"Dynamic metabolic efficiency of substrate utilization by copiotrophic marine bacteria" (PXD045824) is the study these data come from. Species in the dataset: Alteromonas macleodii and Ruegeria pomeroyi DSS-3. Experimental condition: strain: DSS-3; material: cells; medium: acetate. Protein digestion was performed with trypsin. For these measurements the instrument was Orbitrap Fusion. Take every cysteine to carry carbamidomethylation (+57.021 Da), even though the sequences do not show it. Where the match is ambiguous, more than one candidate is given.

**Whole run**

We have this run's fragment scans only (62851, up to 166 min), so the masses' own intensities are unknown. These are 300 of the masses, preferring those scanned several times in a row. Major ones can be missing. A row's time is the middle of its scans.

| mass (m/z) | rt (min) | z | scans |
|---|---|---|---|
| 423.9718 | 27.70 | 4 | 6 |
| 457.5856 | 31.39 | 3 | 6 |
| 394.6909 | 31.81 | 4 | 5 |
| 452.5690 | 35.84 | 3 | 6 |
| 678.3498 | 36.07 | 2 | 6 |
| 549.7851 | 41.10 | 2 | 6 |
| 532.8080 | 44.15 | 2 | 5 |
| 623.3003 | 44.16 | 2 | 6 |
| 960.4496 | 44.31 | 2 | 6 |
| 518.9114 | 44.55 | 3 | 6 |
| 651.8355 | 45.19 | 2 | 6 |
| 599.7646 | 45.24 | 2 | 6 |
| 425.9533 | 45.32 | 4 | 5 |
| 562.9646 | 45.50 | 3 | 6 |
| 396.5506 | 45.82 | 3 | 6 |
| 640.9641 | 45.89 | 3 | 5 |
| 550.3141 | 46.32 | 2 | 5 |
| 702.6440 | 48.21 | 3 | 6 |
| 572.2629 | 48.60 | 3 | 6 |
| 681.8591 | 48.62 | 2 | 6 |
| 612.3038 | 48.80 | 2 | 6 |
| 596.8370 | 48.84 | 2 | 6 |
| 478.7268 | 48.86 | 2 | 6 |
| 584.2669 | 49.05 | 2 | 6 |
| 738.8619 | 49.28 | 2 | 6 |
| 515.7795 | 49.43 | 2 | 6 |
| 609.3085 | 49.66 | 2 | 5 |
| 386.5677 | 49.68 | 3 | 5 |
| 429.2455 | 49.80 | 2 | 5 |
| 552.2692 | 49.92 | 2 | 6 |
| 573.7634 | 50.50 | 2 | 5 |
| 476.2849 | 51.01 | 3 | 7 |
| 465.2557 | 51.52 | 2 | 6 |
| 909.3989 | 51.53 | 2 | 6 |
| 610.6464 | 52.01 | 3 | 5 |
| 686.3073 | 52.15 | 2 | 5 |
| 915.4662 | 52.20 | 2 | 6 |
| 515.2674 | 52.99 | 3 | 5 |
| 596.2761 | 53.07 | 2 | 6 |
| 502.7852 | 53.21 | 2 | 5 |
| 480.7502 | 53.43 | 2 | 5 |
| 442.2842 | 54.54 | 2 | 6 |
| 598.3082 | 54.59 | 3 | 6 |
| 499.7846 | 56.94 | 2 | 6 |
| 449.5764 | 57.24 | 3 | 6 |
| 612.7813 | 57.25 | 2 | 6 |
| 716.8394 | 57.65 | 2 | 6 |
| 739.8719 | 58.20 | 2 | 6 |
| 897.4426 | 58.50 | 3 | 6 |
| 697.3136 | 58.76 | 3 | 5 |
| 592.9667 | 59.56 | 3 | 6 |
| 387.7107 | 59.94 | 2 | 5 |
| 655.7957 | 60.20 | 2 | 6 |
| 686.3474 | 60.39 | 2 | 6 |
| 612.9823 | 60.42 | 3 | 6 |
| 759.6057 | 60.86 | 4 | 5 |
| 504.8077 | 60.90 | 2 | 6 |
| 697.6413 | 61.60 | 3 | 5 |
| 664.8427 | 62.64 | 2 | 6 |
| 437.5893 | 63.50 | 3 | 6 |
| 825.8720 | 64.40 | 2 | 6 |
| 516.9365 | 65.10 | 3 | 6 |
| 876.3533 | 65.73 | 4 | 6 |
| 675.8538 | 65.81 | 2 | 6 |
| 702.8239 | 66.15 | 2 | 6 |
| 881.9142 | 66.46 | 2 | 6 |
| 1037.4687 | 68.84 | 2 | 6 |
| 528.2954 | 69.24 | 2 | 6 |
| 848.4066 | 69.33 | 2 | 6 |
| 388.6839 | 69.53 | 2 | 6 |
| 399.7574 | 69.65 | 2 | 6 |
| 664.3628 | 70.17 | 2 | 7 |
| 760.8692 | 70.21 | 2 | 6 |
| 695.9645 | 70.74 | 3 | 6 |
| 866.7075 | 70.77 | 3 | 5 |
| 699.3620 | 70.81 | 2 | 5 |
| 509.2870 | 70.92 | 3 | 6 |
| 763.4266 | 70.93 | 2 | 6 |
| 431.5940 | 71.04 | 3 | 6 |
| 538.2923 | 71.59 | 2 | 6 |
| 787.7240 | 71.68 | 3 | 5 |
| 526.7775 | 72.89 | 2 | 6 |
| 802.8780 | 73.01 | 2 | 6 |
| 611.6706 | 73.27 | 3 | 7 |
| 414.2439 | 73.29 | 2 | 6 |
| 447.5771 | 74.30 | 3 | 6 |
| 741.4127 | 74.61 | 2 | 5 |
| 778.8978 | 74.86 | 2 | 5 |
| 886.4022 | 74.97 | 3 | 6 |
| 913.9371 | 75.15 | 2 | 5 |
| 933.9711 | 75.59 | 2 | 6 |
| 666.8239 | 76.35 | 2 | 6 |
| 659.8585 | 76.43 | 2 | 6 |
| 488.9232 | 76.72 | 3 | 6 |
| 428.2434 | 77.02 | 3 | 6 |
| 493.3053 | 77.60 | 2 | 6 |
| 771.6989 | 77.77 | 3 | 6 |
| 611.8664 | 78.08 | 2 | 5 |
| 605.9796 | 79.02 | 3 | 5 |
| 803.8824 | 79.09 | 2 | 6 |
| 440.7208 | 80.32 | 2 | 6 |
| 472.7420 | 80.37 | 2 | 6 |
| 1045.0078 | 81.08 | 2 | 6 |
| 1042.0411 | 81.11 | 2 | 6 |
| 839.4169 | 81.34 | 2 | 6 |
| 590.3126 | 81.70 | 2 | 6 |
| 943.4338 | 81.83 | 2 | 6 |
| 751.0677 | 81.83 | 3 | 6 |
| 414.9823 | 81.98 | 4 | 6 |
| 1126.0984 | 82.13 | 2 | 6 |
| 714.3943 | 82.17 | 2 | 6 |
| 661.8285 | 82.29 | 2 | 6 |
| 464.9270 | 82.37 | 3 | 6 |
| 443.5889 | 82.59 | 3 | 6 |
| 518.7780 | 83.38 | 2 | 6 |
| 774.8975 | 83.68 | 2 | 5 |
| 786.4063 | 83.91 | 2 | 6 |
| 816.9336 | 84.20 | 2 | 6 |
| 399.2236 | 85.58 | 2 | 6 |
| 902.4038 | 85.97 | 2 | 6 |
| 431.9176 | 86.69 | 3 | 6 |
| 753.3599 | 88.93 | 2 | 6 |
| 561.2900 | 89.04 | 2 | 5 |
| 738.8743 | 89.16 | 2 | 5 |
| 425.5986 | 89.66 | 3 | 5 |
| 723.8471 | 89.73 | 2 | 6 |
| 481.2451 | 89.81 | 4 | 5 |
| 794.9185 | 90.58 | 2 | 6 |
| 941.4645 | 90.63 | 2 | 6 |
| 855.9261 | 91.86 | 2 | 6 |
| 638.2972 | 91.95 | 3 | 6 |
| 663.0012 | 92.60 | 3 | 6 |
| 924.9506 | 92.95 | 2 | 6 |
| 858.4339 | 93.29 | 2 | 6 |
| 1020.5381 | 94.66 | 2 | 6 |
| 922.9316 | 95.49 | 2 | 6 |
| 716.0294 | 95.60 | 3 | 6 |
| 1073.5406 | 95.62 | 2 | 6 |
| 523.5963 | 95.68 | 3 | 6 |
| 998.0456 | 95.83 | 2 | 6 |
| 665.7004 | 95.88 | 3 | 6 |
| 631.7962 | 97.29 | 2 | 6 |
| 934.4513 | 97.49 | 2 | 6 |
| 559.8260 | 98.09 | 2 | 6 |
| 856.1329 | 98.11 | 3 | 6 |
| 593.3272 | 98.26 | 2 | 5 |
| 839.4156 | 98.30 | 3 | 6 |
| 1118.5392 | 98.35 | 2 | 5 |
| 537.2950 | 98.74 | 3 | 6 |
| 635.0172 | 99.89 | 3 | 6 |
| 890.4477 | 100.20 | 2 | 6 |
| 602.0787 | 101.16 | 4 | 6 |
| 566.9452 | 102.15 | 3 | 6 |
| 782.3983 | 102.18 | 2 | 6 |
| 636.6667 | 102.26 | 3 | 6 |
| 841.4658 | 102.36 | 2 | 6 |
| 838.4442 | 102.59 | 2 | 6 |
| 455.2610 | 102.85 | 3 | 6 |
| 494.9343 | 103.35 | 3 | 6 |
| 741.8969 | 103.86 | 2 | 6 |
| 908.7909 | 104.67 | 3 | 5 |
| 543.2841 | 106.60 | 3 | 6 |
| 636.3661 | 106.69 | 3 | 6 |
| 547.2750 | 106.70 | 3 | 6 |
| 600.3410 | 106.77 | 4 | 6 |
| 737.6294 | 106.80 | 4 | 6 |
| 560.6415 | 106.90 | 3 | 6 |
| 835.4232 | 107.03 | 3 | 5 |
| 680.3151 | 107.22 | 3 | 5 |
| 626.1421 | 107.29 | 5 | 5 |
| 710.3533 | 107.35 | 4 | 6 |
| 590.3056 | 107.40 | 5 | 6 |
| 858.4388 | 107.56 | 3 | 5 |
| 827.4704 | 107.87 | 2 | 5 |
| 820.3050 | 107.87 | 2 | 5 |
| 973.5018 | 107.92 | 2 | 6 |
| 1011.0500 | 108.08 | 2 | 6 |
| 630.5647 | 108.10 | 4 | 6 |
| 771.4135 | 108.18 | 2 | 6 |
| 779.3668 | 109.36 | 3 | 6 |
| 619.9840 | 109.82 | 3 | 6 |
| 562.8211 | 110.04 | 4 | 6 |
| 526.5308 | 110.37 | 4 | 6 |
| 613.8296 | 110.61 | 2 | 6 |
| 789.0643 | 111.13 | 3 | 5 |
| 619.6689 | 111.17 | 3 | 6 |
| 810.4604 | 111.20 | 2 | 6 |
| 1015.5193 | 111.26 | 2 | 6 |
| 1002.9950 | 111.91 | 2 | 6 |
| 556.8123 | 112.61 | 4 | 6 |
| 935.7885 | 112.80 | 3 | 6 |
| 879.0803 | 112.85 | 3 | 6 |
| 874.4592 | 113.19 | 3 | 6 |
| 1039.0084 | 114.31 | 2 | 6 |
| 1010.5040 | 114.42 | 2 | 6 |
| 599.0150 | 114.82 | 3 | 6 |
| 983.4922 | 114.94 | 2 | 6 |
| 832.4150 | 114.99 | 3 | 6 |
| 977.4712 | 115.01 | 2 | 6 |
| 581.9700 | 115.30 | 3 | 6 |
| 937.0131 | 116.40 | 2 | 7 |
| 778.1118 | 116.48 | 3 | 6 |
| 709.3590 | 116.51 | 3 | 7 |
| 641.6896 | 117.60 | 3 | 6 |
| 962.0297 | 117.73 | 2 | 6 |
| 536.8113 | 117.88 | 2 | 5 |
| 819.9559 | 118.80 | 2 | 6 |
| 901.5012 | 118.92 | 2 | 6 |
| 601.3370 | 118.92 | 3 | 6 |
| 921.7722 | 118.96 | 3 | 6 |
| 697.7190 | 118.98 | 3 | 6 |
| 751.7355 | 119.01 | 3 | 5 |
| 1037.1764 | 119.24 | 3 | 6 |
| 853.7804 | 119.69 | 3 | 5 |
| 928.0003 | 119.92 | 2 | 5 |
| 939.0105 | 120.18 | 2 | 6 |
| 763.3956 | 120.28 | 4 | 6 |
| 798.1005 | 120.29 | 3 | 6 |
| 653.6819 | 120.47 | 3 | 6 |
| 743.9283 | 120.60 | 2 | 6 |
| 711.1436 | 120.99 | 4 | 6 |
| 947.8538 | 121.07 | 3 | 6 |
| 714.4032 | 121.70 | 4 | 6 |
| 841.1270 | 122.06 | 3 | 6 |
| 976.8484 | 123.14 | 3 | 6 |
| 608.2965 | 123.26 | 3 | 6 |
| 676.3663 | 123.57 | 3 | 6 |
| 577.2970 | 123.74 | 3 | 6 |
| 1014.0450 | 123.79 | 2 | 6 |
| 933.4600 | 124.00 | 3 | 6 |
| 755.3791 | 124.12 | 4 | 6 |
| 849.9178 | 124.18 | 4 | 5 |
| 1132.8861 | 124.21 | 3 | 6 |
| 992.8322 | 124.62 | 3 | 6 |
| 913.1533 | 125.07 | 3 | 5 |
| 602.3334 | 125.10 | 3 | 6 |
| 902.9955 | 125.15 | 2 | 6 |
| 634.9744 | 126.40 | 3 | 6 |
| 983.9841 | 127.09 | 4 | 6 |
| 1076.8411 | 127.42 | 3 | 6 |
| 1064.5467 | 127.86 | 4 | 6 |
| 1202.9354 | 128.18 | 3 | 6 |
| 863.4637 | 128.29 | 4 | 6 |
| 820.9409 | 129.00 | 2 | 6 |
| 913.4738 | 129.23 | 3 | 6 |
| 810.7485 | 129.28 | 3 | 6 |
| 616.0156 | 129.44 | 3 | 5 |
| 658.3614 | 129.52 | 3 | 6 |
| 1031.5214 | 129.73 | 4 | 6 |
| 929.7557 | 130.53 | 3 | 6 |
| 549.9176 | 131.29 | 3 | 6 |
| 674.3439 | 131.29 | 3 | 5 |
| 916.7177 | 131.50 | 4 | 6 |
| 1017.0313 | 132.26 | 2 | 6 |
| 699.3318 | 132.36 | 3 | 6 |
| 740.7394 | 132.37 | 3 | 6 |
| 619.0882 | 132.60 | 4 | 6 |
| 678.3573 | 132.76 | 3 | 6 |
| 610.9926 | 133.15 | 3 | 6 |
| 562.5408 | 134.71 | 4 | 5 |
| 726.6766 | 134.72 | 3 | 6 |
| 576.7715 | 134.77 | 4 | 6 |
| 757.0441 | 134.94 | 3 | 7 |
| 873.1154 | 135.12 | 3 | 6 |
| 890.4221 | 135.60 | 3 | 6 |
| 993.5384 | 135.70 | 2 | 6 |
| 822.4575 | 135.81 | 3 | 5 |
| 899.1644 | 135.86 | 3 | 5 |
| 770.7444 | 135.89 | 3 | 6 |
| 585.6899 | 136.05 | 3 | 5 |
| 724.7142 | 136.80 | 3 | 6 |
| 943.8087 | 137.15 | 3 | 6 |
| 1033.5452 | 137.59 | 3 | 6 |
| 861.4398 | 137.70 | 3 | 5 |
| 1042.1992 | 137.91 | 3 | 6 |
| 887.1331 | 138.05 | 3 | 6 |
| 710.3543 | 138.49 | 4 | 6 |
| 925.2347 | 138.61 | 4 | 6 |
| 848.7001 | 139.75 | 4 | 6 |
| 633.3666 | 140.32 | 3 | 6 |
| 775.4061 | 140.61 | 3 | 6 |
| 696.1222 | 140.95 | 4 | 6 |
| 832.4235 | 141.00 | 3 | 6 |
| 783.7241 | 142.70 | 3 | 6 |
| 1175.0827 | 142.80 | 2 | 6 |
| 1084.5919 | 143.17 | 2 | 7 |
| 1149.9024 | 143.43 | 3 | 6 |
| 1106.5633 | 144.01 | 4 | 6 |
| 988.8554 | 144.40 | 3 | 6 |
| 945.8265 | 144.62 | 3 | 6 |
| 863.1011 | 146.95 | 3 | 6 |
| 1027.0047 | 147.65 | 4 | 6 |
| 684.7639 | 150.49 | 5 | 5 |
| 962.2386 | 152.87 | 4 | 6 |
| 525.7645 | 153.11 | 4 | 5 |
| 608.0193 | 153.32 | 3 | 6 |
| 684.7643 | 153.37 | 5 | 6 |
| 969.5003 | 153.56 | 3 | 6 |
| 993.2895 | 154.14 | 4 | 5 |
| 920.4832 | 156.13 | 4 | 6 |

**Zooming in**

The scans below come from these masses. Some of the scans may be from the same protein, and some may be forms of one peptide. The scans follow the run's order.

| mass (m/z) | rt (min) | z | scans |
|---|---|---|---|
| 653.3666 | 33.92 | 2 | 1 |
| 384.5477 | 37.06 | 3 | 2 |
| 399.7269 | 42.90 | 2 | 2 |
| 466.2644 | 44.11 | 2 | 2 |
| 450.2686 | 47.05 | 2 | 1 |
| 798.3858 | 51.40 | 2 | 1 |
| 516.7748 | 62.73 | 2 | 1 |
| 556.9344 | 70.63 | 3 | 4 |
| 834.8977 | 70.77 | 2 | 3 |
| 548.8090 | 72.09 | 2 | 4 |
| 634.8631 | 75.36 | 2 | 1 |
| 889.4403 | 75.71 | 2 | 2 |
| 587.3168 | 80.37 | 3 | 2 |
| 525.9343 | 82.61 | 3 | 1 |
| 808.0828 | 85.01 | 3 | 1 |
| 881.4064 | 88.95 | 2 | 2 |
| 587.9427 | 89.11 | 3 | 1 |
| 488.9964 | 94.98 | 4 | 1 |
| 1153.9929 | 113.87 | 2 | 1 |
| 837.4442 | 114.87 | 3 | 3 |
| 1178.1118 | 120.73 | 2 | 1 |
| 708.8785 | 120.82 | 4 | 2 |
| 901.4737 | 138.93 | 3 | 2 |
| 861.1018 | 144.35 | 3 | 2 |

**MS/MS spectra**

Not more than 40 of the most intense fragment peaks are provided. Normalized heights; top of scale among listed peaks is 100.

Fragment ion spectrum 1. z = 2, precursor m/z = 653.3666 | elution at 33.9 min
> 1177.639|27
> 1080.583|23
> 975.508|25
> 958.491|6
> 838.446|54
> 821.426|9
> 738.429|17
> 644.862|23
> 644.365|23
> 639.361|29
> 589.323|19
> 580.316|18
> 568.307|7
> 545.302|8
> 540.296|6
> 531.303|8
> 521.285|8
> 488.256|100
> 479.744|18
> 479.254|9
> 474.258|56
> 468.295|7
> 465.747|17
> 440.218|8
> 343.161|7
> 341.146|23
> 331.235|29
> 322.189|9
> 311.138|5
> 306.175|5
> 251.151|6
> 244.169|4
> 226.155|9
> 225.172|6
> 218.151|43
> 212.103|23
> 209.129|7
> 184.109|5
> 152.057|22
Peptide call: KPNEVVGNHIAK (very high)
From: ATPase AAA-type core domain-containing protein (SPO3323, Q5LN89)
Peak identities:
- y(2), 218.151
- y(3), 331.235
- y(4), 468.295
- y(6), 639.361
- y(7), 738.429
- y(10), 1080.583
- y(11), 1177.639
- y(11)++, 589.323
- b(2), 226.155
- b(5), 568.307
- b(8), 838.446
- b(9), 975.508
- b(9)++, 488.256
- b(11)++, 580.316
- b(2)-NH3, 209.129
- b(3)-H2O, 322.189
- b(8)-NH3, 821.426
- b(9)-H2O++, 479.254
- b(9)-NH3++, 479.744
- precursor-H2O++, 644.365
- precursor-NH3++, 644.862
- internal PN-CO, 184.109
- internal PN, 212.103
- internal HI, 251.151
- internal PNE, 341.146
- internal NEV, 343.161
- internal PNEV, 440.218

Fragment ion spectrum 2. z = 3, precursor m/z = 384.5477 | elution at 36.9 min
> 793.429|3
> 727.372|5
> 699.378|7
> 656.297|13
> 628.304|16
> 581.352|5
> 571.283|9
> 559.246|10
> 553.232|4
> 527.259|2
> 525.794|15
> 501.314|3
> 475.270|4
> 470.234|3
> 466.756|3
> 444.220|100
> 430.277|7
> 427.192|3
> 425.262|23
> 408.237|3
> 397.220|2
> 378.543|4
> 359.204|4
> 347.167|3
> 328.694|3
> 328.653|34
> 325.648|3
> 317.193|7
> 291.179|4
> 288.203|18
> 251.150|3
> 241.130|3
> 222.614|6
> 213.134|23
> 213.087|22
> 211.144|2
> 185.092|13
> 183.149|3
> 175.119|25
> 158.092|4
Peptide call: TTRPDGVHLR (very high)
From: ATPase AAA-type core domain-containing protein (SPO3323, Q5LN89)
Peak identities:
- y(1), 175.119
- y(2), 288.203
- y(3), 425.262
- y(3)++, 213.134
- y(5), 581.352
- y(5)++, 291.179
- y(7), 793.429
- y(7)++, 397.220
- y(8)++, 475.270
- y(9)++, 525.794
- b(3), 359.204
- b(5), 571.283
- b(6), 628.304
- b(7), 727.372
- y(1)-NH3, 158.092
- y(3)-NH3, 408.237
- y(8)-NH3++, 466.756
- b(2)-H2O, 185.092
- a(7), 699.378
- precursor-H2O+++, 378.543
- internal PD, 213.087
- internal HL, 251.150
- internal TRPD, 470.234
Likely also present: AGHSAEPALAAR/3 at m/z 384.20, with y(3) 317.193, y(4) 430.277, y(5) 501.314, b(6) 553.232

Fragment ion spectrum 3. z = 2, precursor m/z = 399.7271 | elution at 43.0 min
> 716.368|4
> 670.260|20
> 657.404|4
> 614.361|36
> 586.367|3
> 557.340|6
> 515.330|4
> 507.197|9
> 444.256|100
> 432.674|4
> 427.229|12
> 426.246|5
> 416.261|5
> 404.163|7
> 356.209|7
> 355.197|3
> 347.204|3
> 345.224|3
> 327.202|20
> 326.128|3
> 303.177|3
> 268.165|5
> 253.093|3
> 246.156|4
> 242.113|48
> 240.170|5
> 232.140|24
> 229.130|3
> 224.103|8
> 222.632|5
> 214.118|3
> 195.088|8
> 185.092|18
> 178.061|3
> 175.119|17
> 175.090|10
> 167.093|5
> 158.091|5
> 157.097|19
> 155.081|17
Peptide call: SPGIPTAR (very high)
From: ATPase AAA-type core domain-containing protein (SPO3323, Q5LN89)
Peak identities:
- y(1), 175.119
- y(2), 246.156
- y(3), 347.204
- y(4), 444.256
- y(4)++, 222.632
- y(5), 557.340
- y(6), 614.361
- y(7)++, 356.209
- b(2), 185.092
- b(3), 242.113
- b(4), 355.197
- y(1)-NH3, 158.091
- y(2)-NH3, 229.130
- y(4)-H2O, 426.246
- y(4)-NH3, 427.229
- b(3)-H2O, 224.103
- a(2), 157.097
- a(3), 214.118
- a(4), 327.202
- internal PG, 155.081
- internal PGI, 268.165

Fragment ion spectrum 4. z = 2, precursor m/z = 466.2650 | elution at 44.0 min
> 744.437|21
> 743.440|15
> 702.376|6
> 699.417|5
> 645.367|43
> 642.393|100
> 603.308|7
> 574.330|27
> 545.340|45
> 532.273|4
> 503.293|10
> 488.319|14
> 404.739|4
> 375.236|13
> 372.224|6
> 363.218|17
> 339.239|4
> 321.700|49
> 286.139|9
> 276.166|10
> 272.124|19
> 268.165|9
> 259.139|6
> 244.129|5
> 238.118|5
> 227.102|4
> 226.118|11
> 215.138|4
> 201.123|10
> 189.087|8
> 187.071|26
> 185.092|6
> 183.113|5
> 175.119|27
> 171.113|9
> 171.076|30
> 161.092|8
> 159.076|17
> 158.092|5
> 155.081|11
Peptide call: STTPGLVTR (very high)
From: ATPase AAA-type core domain-containing protein (SPO3323, Q5LN89)
Peak identities:
- y(1), 175.119
- y(2), 276.166
- y(3), 375.236
- y(4), 488.319
- y(5), 545.340
- y(6), 642.393
- y(6)++, 321.700
- y(7), 743.440
- y(7)++, 372.224
- b(2), 189.087
- y(1)-NH3, 158.092
- y(2)-NH3, 259.139
- y(7)-H2O++, 363.218
- b(2)-H2O, 171.076
- b(3)-H2O, 272.124
- a(2), 161.092
- internal PG, 155.081
- internal GL, 171.113
- internal VT-H2O, 183.113
- internal VT, 201.123
- internal PGL, 268.165

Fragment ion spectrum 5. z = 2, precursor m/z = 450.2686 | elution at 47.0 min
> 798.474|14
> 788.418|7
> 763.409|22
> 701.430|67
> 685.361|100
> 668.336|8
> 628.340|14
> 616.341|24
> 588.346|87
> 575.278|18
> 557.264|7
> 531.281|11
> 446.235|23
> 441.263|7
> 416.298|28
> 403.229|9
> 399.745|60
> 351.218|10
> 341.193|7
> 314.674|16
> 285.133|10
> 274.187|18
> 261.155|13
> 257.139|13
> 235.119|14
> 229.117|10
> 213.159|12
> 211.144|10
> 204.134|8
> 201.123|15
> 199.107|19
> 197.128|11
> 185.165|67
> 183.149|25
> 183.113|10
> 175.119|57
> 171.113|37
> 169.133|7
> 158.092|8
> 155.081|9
Peptide call: TPLGDLKR (very high)
From: ATPase AAA-type core domain-containing protein (SPO3323, Q5LN89)
Peak identities:
- y(1), 175.119
- y(3), 416.298
- y(5), 588.346
- y(6), 701.430
- y(6)++, 351.218
- y(7)++, 399.745
- b(2), 199.107
- y(1)-NH3, 158.092
- a(2), 171.113
- precursor-H2O++, 441.263
- internal PL-CO, 183.149
- internal DL-CO, 201.123
- internal PL, 211.144
- internal DL, 229.117

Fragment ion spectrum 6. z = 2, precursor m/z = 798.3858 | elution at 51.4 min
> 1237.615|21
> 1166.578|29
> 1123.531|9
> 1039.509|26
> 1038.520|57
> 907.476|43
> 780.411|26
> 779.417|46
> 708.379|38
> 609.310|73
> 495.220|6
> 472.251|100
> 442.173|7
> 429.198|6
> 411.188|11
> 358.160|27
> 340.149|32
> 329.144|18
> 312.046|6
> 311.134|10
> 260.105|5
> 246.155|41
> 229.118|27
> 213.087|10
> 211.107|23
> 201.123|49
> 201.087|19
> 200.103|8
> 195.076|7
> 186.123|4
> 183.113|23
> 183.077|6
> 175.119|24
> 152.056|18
Peptide call: unidentified
Seems to contain ions of: EVEAQMQAVHPEAR/2 at m/z 797.89, with y(1) 175.119, b(2) 229.118, y(2) 246.155, b(3) 358.160, b(4) 429.198, y(4) 472.251, y(5) 609.310, y(6) 708.379, y(7) 779.417, y(8) 907.476, y(9) 1038.520, y(10) 1166.578, y(11) 1237.615

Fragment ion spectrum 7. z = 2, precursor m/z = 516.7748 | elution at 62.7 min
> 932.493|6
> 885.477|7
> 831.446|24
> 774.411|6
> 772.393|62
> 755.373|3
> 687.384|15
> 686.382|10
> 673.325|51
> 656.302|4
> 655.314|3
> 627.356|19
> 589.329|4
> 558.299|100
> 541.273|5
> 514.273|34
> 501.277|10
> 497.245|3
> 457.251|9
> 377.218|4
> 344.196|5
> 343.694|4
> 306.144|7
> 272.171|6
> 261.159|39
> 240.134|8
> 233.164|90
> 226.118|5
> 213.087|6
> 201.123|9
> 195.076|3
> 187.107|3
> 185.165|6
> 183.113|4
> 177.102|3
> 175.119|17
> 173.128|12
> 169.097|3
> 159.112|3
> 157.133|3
Peptide call: FLVDGPQTR (very high)
From: ATPase AAA-type core domain-containing protein (SPO3323, Q5LN89)
Peak identities:
- y(1), 175.119
- y(4), 501.277
- y(5), 558.299
- y(6), 673.325
- y(7), 772.393
- y(8), 885.477
- b(2), 261.159
- y(5)-NH3, 541.273
- y(6)-H2O, 655.314
- y(6)-NH3, 656.302
- y(7)-NH3, 755.373
- a(2), 233.164
- internal PQ, 226.118

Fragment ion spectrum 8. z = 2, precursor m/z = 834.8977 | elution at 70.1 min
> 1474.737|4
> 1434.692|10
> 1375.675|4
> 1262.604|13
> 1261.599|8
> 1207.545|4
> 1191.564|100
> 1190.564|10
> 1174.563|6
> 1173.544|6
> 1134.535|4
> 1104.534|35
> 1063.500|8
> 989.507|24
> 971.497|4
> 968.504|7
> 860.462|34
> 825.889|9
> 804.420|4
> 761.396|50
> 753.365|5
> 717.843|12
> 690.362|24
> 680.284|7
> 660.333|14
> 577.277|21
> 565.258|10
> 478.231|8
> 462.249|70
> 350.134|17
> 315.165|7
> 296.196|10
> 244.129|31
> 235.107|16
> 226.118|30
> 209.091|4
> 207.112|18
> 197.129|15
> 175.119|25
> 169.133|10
Peptide call: YADKSDEVAIDGMVR (very high)
From: ATPase AAA-type core domain-containing protein (SPO3323, Q5LN89)
Peak identities:
- y(1), 175.119
- y(4), 462.249
- y(5), 577.277
- y(6), 690.362
- y(7), 761.396
- y(8), 860.462
- y(9), 989.507
- y(10), 1104.534
- y(11), 1191.564
- y(12)++, 660.333
- y(13), 1434.692
- y(13)++, 717.843
- y(14)++, 753.365
- b(2), 235.107
- b(3), 350.134
- b(4), 478.231
- b(5), 565.258
- b(6), 680.284
- b(11), 1207.545
- y(9)-H2O, 971.497
- y(11)-H2O, 1173.544
- a(2), 207.112
- precursor-H2O++, 825.889
- internal DK, 244.129
- internal ADK, 315.165

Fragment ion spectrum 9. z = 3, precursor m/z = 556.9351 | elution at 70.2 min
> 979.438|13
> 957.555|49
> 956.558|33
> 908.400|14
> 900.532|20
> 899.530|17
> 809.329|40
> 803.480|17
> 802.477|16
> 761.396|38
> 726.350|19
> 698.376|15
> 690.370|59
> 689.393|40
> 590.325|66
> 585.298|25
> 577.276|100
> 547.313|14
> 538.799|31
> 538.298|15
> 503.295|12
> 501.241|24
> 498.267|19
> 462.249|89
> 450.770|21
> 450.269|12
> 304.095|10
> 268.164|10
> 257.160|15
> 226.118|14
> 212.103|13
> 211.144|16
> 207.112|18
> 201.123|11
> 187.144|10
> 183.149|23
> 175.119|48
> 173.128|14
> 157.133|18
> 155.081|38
The same neutral mass as scan 8, in a different charge state and at about the same time. The peaks in common include that scan's y(1), y(4), y(5) and y(7).
Peptide call: YADKSDEVAIDGMVR (high)
From: ATPase AAA-type core domain-containing protein (SPO3323, Q5LN89)
Peak identities:
- y(1), 175.119
- y(4), 462.249
- y(5), 577.276
- y(7), 761.396
- b(7), 809.329
- b(8), 908.400
- b(9), 979.438
- y(2)-NH3, 257.160
- a(2), 207.112
- internal DGM, 304.095

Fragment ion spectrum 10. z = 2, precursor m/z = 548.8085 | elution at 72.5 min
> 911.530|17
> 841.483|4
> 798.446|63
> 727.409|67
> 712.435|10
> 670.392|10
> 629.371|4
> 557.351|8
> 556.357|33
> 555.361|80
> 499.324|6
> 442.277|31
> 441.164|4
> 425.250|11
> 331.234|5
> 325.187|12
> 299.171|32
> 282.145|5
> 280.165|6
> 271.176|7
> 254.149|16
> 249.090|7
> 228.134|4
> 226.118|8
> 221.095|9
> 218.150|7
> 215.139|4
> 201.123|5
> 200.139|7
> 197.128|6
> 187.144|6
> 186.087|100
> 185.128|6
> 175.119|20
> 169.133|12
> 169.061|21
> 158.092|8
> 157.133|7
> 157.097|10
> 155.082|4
Peptide call: ANLAGDLPVAR (very high)
From: ATPase AAA-type core domain-containing protein (SPO3323, Q5LN89)
Peak identities:
- y(1), 175.119
- y(4), 442.277
- y(5), 555.361
- y(6), 670.392
- y(7), 727.409
- y(8), 798.446
- y(9), 911.530
- b(2), 186.087
- b(3), 299.171
- y(4)-NH3, 425.250
- b(2)-NH3, 169.061
- b(3)-NH3, 282.145
- a(2), 158.092
- a(3), 271.176
- internal LA-CO, 157.133
- internal PV-CO, 169.133
- internal LA, 185.128
- internal PV, 197.128
- internal NL-CO, 200.139
- internal NL, 228.134

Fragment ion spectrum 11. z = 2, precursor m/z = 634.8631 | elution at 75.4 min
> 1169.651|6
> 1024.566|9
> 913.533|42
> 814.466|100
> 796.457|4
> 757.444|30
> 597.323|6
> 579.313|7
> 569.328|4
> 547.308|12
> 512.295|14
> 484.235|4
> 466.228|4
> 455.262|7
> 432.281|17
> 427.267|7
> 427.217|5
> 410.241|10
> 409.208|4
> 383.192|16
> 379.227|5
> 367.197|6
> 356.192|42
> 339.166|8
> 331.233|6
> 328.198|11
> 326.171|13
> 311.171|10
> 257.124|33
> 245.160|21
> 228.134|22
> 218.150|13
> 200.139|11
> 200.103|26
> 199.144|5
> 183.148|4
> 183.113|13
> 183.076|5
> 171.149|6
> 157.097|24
Peptide call: VGAQVGPLDTIAK (very high)
From: ATPase AAA-type core domain-containing protein (SPO3323, Q5LN89)
Peak identities:
- y(2), 218.150
- y(3), 331.233
- y(4), 432.281
- y(5), 547.308
- y(7), 757.444
- y(7)++, 379.227
- y(8), 814.466
- y(9), 913.533
- y(12), 1169.651
- b(2), 157.097
- b(3), 228.134
- b(4), 356.192
- b(5), 455.262
- y(8)-H2O, 796.457
- y(10)-NH3, 1024.566
- y(10)-H2O++, 512.295
- b(4)-NH3, 339.166
- a(3), 200.139
- a(4), 328.198
- a(5), 427.267
- internal AQ, 200.103
- internal GAQ, 257.124
- internal PLD, 326.171
- internal GPLD, 383.192
- internal PLDT, 427.217

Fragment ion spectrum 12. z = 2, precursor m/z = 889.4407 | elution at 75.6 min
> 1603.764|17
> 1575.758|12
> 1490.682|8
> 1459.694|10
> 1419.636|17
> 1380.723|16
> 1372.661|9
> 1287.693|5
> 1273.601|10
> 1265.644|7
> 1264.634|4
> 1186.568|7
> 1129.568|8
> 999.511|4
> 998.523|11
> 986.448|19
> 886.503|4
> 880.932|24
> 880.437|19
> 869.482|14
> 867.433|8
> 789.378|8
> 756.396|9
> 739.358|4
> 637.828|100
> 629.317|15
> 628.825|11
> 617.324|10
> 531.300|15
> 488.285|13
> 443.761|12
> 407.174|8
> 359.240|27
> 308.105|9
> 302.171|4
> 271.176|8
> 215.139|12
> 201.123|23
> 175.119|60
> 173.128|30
Peptide call: SLTSDQMELREEAIR (very high)
From: ATPase AAA-type core domain-containing protein (SPO3323, Q5LN89)
Peak identities:
- y(1), 175.119
- y(3), 359.240
- y(4), 488.285
- y(5), 617.324
- y(7), 886.503
- y(7)++, 443.761
- y(10)++, 637.828
- y(13)++, 789.378
- b(2), 201.123
- b(3), 302.171
- b(12), 1419.636
- b(13), 1490.682
- b(14), 1603.764
- y(2)-NH3, 271.176
- y(6)-NH3, 756.396
- y(7)-NH3, 869.482
- y(8)-NH3, 998.523
- y(9)-NH3, 1129.568
- y(10)-H2O++, 628.825
- y(10)-NH3++, 629.317
- y(11)-NH3, 1372.661
- y(12)-NH3, 1459.694
- a(2), 173.128
- a(14), 1575.758
- precursor-H2O++, 880.437
- precursor-NH3++, 880.932
- internal LT, 215.139
Likely also present: FCVVSTVGPEGTDASPR/2 at m/z 889.92, with b(2) 308.105, b(3) 407.174, y(10) 986.448, y(12) 1186.568, y(13) 1273.601

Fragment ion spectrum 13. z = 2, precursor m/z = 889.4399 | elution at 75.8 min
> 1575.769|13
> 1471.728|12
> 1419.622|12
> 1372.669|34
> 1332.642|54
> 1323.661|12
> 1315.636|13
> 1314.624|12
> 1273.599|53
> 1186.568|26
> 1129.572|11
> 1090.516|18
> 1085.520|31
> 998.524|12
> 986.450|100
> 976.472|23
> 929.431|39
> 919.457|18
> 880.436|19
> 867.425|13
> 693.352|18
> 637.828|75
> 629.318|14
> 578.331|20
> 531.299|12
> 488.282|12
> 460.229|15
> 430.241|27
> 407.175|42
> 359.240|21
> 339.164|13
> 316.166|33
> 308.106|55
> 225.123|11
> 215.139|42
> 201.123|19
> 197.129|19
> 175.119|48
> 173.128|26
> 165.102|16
The same precursor as scan 12 and at about the same time. The peaks in common include scan 12's b(2), y(1), y(3), y(4) and y(10)++.
Peptide call: SLTSDQMELREEAIR (high)
From: ATPase AAA-type core domain-containing protein (SPO3323, Q5LN89)
Peak identities:
- y(1), 175.119
- y(3), 359.240
- y(4), 488.282
- y(10)++, 637.828
- b(2), 201.123
- y(8)-NH3, 998.524
- y(9)-NH3, 1129.572
- y(10)-NH3++, 629.318
- a(2), 173.128
- precursor-H2O++, 880.436
Likely also present: FCVVSTVGPEGTDASPR/2 at m/z 889.92, with b(2) 308.106, b(3) 407.175, y(4) 430.241, y(9) 929.431, y(10) 986.450, y(11) 1085.520, y(12) 1186.568, y(13) 1273.599, y(14) 1372.669, y(15) 1471.728

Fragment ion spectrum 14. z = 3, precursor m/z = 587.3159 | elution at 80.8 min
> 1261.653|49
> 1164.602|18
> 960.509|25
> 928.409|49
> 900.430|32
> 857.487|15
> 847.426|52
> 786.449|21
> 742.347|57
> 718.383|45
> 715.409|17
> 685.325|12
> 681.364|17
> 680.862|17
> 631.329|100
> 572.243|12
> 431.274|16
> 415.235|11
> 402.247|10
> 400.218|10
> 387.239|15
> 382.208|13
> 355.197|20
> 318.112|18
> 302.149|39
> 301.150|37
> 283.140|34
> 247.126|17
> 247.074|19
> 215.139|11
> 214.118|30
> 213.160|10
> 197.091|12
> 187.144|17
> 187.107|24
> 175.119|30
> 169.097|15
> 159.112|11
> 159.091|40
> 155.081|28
Peptide call: VNSVVPGFIEGTEGAKR (very high)
From: Oxidoreductase, short-chain dehydrogenase/reductase family (SPO3369, Q5LN43)
Peak identities:
- y(1), 175.119
- y(4), 431.274
- y(7), 718.383
- y(8), 847.426
- y(9), 960.509
- y(11), 1164.602
- y(12), 1261.653
- y(12)++, 631.329
- y(13)++, 680.862
- b(2), 214.118
- b(3), 301.150
- b(4), 400.218
- b(2)-NH3, 197.091
- b(3)-H2O, 283.140
- b(4)-H2O, 382.208
- internal PG, 155.081
- internal SV-CO, 159.112
- internal SV-H2O, 169.097
- internal SV, 187.107
- internal PGF, 302.149
- internal PGFI, 415.235
- y(13)++ iso1, 681.364

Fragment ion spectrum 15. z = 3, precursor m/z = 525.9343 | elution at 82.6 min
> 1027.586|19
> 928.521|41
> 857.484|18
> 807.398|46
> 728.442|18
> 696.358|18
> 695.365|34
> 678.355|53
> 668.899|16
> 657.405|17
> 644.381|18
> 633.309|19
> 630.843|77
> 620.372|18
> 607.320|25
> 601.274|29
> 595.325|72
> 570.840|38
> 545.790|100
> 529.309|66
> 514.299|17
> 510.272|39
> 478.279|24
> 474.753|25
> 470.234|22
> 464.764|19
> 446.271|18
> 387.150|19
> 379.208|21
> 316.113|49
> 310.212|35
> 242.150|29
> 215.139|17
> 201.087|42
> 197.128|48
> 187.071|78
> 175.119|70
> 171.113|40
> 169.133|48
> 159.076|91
Peptide call: DAEAVAAGLQGFRDR (very high)
From: Oxidoreductase, short-chain dehydrogenase/reductase family (SPO3369, Q5LN43)
Peak identities:
- y(1), 175.119
- y(8)++, 474.753
- y(9)++, 510.272
- y(10)++, 545.790
- y(11)++, 595.325
- y(12)++, 630.843
- y(13)++, 695.365
- b(2), 187.071
- b(3), 316.113
- b(4), 387.150
- y(5)-NH3, 633.309
- a(2), 159.076
- internal AV, 171.113
- internal AE, 201.087
Likely also present: AGLPVLVAEAKPSVAR/3 at m/z 526.65, with b(3) 242.150, y(5) 529.309, y(6) 657.405, y(7) 728.442, y(8) 857.484, y(9) 928.521, y(10) 1027.586

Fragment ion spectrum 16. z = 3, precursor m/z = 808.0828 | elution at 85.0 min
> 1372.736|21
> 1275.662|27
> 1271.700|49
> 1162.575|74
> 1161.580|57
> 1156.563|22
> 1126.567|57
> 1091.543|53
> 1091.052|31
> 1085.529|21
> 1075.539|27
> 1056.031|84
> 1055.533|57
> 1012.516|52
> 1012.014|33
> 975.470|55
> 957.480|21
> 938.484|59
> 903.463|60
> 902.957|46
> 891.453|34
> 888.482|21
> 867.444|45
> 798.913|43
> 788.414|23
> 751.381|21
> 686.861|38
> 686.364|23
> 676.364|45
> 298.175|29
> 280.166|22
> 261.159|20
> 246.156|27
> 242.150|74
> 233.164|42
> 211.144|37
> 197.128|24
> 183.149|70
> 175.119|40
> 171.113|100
Peptide call: AVAASFAAHGRPQEAGLAQVWER (high)
From: ATPase AAA-type core domain-containing protein (SPO3323, Q5LN89)
Peak identities:
- y(1), 175.119
- y(14)++, 798.913
- y(15)++, 867.444
- y(16)++, 902.957
- y(17)++, 938.484
- y(18)++, 1012.014
- y(19)++, 1055.533
- y(20)++, 1091.052
- y(21)++, 1126.567
- y(21)+++, 751.381
- b(2), 171.113
- b(3), 242.150
- y(9)-NH3, 1012.516
- y(16)++ iso1, 903.463
- y(19)++ iso1, 1056.031

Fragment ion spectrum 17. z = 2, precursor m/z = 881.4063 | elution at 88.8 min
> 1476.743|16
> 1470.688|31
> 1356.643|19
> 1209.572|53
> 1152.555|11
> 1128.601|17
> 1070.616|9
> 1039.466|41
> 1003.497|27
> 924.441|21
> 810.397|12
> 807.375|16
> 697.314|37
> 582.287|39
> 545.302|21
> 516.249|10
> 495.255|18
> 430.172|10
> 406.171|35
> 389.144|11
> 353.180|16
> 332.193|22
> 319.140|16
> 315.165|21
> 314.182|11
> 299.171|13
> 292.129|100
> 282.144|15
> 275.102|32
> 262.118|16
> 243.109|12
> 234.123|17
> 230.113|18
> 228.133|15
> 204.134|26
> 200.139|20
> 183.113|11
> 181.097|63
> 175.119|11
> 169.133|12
Peptide call: YQNFGIDNIDSYQGK (very high)
From: ATPase AAA-type core domain-containing protein (SPO3323, Q5LN89)
Peak identities:
- y(2), 204.134
- y(3), 332.193
- y(4), 495.255
- y(5), 582.287
- y(6), 697.314
- y(7), 810.397
- y(8), 924.441
- y(9), 1039.466
- y(10), 1152.555
- y(11), 1209.572
- y(12), 1356.643
- y(13), 1470.688
- b(2), 292.129
- b(3), 406.171
- y(3)-H2O, 314.182
- y(3)-NH3, 315.165
- b(2)-NH3, 275.102
- b(3)-NH3, 389.144
- internal NI-CO, 200.139
- internal NI, 228.133
- internal NF-CO, 234.123
- internal QN, 243.109
- internal NF, 262.118
- internal NFG, 319.140

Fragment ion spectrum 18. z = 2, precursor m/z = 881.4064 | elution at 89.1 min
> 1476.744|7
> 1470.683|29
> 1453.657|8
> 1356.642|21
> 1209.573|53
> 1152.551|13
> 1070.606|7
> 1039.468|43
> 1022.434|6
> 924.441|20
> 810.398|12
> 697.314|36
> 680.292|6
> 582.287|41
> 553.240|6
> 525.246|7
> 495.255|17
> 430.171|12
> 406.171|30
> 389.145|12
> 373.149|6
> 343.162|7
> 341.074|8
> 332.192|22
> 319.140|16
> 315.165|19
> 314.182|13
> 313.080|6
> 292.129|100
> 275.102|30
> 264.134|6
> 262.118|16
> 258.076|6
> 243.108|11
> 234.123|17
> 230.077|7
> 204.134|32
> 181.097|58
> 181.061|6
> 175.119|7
Same precursor as scan 17 and at about the same time. Recurring here: that scan's y(6), y(7), y(8), y(9), y(10), y(11), y(12) and y(13).
Peptide call: YQNFGIDNIDSYQGK (very high)
From: ATPase AAA-type core domain-containing protein (SPO3323, Q5LN89)
Peak identities:
- y(2), 204.134
- y(3), 332.192
- y(4), 495.255
- y(5), 582.287
- y(6), 697.314
- y(7), 810.398
- y(8), 924.441
- y(9), 1039.468
- y(10), 1152.551
- y(11), 1209.573
- y(12), 1356.642
- y(13), 1470.683
- b(2), 292.129
- b(3), 406.171
- b(4), 553.240
- y(3)-H2O, 314.182
- y(3)-NH3, 315.165
- y(6)-NH3, 680.292
- y(9)-NH3, 1022.434
- y(13)-NH3, 1453.657
- b(2)-NH3, 275.102
- b(3)-NH3, 389.145
- a(2), 264.134
- a(4), 525.246
- internal DN, 230.077
- internal NF-CO, 234.123
- internal QN, 243.108
- internal NF, 262.118
- internal NFG, 319.140
- internal IDN, 343.162

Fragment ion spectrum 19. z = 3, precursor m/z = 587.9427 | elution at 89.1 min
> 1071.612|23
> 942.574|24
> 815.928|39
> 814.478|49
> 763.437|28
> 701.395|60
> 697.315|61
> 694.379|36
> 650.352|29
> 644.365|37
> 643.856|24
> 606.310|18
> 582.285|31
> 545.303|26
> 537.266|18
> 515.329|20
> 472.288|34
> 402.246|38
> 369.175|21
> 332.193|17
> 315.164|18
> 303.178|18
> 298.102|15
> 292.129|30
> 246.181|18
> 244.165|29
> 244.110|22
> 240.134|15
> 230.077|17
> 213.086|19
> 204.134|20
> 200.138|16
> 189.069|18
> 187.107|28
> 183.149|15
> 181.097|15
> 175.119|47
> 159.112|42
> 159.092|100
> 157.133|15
The same neutral mass as scan 18, in a different charge state and at about the same time. Recurring here: scan 18's b(2), y(2), y(3), y(5) and y(6).
Peptide call: YQNFGIDNIDSYQGK (high)
From: ATPase AAA-type core domain-containing protein (SPO3323, Q5LN89)
Peak identities:
- y(2), 204.134
- y(3), 332.193
- y(5), 582.285
- y(6), 697.315
- b(2), 292.129
- y(2)-NH3, 187.107
- y(3)-NH3, 315.164
Likely also present: MGWTSQEKLDAIVQR/3 at m/z 587.97, with y(1) 175.119, b(2) 189.069, y(2) 303.178, y(3) 402.246, y(4) 515.329, y(6) 701.395, y(7) 814.478, y(8) 942.574, y(9) 1071.612

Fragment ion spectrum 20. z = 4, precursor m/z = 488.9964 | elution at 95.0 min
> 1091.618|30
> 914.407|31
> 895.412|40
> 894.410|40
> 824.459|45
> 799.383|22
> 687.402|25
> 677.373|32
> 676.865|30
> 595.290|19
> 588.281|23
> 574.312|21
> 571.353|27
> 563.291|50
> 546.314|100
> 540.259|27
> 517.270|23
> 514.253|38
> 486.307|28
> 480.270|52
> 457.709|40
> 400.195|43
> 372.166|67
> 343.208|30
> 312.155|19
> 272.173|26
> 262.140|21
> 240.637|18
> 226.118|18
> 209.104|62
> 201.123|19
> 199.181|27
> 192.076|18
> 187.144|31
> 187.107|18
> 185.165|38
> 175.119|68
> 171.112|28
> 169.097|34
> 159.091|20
Peptide call: AHYPAATTLLDGFDHAPR (very high)
From: ATPase AAA-type core domain-containing protein (SPO3323, Q5LN89)
Peak identities:
- y(1), 175.119
- y(2), 272.173
- y(3), 343.208
- y(4), 480.270
- y(4)++, 240.637
- y(5), 595.290
- y(7), 799.383
- y(7)++, 400.195
- y(8), 914.407
- y(8)++, 457.709
- y(9)++, 514.253
- b(2), 209.104
- b(3), 372.166
- b(5), 540.259
- internal PA, 169.097

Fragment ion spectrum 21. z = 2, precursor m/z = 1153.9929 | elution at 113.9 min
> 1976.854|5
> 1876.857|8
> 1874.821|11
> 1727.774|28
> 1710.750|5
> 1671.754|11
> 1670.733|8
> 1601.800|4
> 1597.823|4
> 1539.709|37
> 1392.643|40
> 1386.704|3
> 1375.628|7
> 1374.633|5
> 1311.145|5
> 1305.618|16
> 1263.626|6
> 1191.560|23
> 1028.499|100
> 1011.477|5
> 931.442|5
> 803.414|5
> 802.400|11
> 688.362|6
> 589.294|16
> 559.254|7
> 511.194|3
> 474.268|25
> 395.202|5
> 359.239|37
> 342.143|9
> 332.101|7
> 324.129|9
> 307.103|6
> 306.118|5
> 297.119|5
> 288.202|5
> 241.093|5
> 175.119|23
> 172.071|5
Peptide call: GNCTFGMFSNYPENVDDALR (very high)
From: ATPase AAA-type core domain-containing protein (SPO3323, Q5LN89)
Peak identities:
- y(1), 175.119
- y(2), 288.202
- y(3), 359.239
- y(4), 474.268
- y(5), 589.294
- y(6), 688.362
- y(7), 802.400
- y(8), 931.442
- y(9), 1028.499
- y(10), 1191.560
- y(11), 1305.618
- y(12), 1392.643
- y(13), 1539.709
- y(14), 1670.733
- y(15), 1727.774
- y(16), 1874.821
- b(2), 172.071
- b(3), 332.101
- y(9)-NH3, 1011.477
- y(12)-H2O, 1374.633
- y(12)-NH3, 1375.628
- y(15)-NH3, 1710.750

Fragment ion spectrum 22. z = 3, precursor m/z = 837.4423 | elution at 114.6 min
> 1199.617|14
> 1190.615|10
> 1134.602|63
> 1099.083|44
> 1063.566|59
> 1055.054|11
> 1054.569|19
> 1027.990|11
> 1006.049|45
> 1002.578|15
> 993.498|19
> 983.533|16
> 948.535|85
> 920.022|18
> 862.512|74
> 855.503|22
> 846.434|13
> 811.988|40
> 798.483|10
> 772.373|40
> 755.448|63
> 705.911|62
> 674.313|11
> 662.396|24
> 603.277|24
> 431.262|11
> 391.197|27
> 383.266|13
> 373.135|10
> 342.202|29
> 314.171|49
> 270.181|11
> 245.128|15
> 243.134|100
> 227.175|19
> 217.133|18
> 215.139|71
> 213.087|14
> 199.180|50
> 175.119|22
Peptide call: IEAADDGDTLVSPLQATVAQAIRR (very high)
From: ATPase AAA-type core domain-containing protein (SPO3323, Q5LN89)
Peak identities:
- y(1), 175.119
- y(12)++, 662.396
- y(13)++, 705.911
- y(14)++, 755.448
- y(15)++, 811.988
- y(16)++, 862.512
- y(17)++, 920.022
- y(18)++, 948.535
- y(19)++, 1006.049
- y(20)++, 1063.566
- y(21)++, 1099.083
- y(22)++, 1134.602
- b(2), 243.134
- b(3), 314.171
- y(20)-NH3++, 1055.054
- y(23)-NH3++, 1190.615
- a(2), 215.139
- internal AADD, 373.135

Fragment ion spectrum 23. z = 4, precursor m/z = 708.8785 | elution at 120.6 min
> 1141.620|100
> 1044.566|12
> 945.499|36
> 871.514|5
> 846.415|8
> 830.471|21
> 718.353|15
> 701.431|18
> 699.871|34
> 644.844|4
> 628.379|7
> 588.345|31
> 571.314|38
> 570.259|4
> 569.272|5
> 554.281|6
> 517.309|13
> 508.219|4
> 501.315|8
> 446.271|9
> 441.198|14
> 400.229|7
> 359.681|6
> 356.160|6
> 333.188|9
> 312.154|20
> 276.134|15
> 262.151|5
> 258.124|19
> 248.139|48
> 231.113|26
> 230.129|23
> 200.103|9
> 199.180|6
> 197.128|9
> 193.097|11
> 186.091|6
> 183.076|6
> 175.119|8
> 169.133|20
Peptide call: unknown

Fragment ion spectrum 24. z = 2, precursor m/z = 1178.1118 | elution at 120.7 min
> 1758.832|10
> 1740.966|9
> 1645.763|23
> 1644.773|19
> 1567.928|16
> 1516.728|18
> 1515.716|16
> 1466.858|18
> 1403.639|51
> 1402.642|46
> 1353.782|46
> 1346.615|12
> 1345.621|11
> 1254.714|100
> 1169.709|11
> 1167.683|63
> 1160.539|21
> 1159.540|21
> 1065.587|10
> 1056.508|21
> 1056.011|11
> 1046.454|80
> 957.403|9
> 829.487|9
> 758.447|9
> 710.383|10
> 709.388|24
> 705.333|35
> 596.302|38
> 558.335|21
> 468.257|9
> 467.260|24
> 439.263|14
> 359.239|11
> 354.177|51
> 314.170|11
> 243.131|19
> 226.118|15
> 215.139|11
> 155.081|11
Peptide call: IEAADDGDTLVSPLQATVAQAIR at M+1 (very high)
From: ATPase AAA-type core domain-containing protein (SPO3323, Q5LN89)
Peak identities:
- y(3), 359.239
- y(5), 558.335
- y(7), 758.447
- y(8), 829.487
- y(11), 1167.683
- y(12), 1254.714
- y(13), 1353.782
- y(14), 1466.858
- b(2), 243.131
- b(3), 314.170
- a(2), 215.139

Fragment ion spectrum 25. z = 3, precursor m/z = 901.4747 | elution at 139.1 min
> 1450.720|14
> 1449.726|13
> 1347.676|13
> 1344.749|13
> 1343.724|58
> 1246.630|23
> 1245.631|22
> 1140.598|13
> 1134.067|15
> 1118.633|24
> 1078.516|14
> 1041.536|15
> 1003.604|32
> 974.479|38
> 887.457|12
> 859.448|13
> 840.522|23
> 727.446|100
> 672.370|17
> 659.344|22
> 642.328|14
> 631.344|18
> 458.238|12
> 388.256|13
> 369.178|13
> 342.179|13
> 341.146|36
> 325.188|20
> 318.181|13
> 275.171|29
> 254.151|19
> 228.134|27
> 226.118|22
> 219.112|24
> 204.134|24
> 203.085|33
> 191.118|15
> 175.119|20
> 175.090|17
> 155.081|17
Peptide call: AFVQNVLDPGVIGFGTIDDIDQIAGK (very high)
From: ATPase AAA-type core domain-containing protein (SPO3323, Q5LN89)
Peak identities:
- y(2), 204.134
- y(3), 275.171
- y(4), 388.256
- y(6), 631.344
- y(8), 859.448
- y(9), 974.479
- y(12), 1245.631
- y(14), 1449.726
- b(2), 219.112
- b(3), 318.181
- b(6), 659.344
- b(8), 887.457
- b(10), 1041.536
- b(11), 1140.598
- b(6)-NH3, 642.328
- a(2), 191.118
- internal PGV, 254.151
- internal VQN, 342.179
- internal DPGV, 369.178
- y(12) iso1, 1246.630
- y(14) iso1, 1450.720

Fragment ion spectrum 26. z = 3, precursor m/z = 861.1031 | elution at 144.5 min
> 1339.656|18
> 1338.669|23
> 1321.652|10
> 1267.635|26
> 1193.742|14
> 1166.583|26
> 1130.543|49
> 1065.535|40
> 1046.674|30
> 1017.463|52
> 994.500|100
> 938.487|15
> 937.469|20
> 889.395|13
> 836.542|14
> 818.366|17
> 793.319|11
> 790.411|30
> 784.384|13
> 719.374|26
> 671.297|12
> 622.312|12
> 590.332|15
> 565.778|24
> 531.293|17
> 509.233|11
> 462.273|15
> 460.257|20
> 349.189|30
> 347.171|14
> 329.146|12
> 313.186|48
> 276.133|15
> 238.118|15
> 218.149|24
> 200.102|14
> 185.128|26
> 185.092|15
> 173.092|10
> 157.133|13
Peptide call: LAQFAGDDAQLIATTAGFAEQLMAK (very high)
From: ATPase AAA-type core domain-containing protein (SPO3323, Q5LN89)
Peak identities:
- y(2), 218.149
- y(3), 349.189
- y(4), 462.273
- y(5), 590.332
- y(6), 719.374
- y(7), 790.411
- y(9), 994.500
- y(10), 1065.535
- y(11), 1166.583
- y(12), 1267.635
- y(13), 1338.669
- b(2), 185.128
- b(3), 313.186
- b(4), 460.257
- b(5), 531.293
- b(8), 818.366
- b(9), 889.395
- b(10), 1017.463
- b(11), 1130.543
- y(13)-NH3, 1321.652
- a(2), 157.133
- internal AT, 173.092
- internal AQ, 200.102
- internal QF, 276.133
- internal AEQ, 329.146
- internal AQF, 347.171

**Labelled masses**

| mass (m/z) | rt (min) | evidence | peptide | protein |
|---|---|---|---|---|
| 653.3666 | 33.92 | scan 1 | KPNEVVGNHIAK | ATPase AAA-type core domain-containing protein (Q5LN89) |
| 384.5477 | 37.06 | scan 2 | TTRPDGVHLR | ATPase AAA-type core domain-containing protein (Q5LN89) |
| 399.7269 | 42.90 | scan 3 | SPGIPTAR | ATPase AAA-type core domain-containing protein (Q5LN89) |
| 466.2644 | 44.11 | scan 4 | STTPGLVTR | ATPase AAA-type core domain-containing protein (Q5LN89) |
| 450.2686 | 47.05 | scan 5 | TPLGDLKR | ATPase AAA-type core domain-containing protein (Q5LN89) |
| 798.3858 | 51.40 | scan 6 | not assigned | - |
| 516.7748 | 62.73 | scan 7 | FLVDGPQTR | ATPase AAA-type core domain-containing protein (Q5LN89) |
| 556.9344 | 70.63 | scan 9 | YADKSDEVAIDGMVR | ATPase AAA-type core domain-containing protein (Q5LN89) |
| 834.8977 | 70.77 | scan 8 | YADKSDEVAIDGMVR | ATPase AAA-type core domain-containing protein (Q5LN89) |
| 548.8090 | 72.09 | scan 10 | ANLAGDLPVAR | ATPase AAA-type core domain-containing protein (Q5LN89) |
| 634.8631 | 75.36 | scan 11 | VGAQVGPLDTIAK | ATPase AAA-type core domain-containing protein (Q5LN89) |
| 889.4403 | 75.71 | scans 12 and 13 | SLTSDQMELREEAIR | ATPase AAA-type core domain-containing protein (Q5LN89) |
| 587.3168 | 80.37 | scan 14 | VNSVVPGFIEGTEGAKR | Oxidoreductase, short-chain dehydrogenase/reductase family (Q5LN43) |
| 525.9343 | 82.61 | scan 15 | DAEAVAAGLQGFRDR | Oxidoreductase, short-chain dehydrogenase/reductase family (Q5LN43) |
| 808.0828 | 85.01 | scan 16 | AVAASFAAHGRPQEAGLAQVWER | ATPase AAA-type core domain-containing protein (Q5LN89) |
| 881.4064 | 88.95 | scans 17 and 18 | YQNFGIDNIDSYQGK | ATPase AAA-type core domain-containing protein (Q5LN89) |
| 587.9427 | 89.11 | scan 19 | YQNFGIDNIDSYQGK | ATPase AAA-type core domain-containing protein (Q5LN89) |
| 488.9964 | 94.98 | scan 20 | AHYPAATTLLDGFDHAPR | ATPase AAA-type core domain-containing protein (Q5LN89) |
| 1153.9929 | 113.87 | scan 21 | GNCTFGMFSNYPENVDDALR | ATPase AAA-type core domain-containing protein (Q5LN89) |
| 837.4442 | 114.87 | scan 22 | IEAADDGDTLVSPLQATVAQAIRR | ATPase AAA-type core domain-containing protein (Q5LN89) |
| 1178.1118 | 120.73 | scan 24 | IEAADDGDTLVSPLQATVAQAIR at M+1 | ATPase AAA-type core domain-containing protein (Q5LN89) |
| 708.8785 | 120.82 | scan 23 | not assigned | - |
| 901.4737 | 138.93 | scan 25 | AFVQNVLDPGVIGFGTIDDIDQIAGK | ATPase AAA-type core domain-containing protein (Q5LN89) |
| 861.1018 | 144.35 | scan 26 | LAQFAGDDAQLIATTAGFAEQLMAK | ATPase AAA-type core domain-containing protein (Q5LN89) |

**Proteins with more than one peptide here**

- Scans 1, 2, 3, 4, 5, 7, 8, 9, 10, 11, 12, 13, 16, 17, 18, 19, 20, 21, 22, 24, 25 and 26: 18 peptides of ATPase AAA-type core domain-containing protein (SPO3323, Q5LN89). These scans cover residues 2-34, 48-55, 59-67, 69-78, 81-104, 120-138, 202-226, 274-285, 351-365, 372-397, 427-446, 453-461, 494-529 and 614-628 of its 645 residues.
- Scans 14 and 15: 2 peptides of Oxidoreductase, short-chain dehydrogenase/reductase family (SPO3369, Q5LN43). These scans cover residues 66-80 and 179-195 of its 270 residues.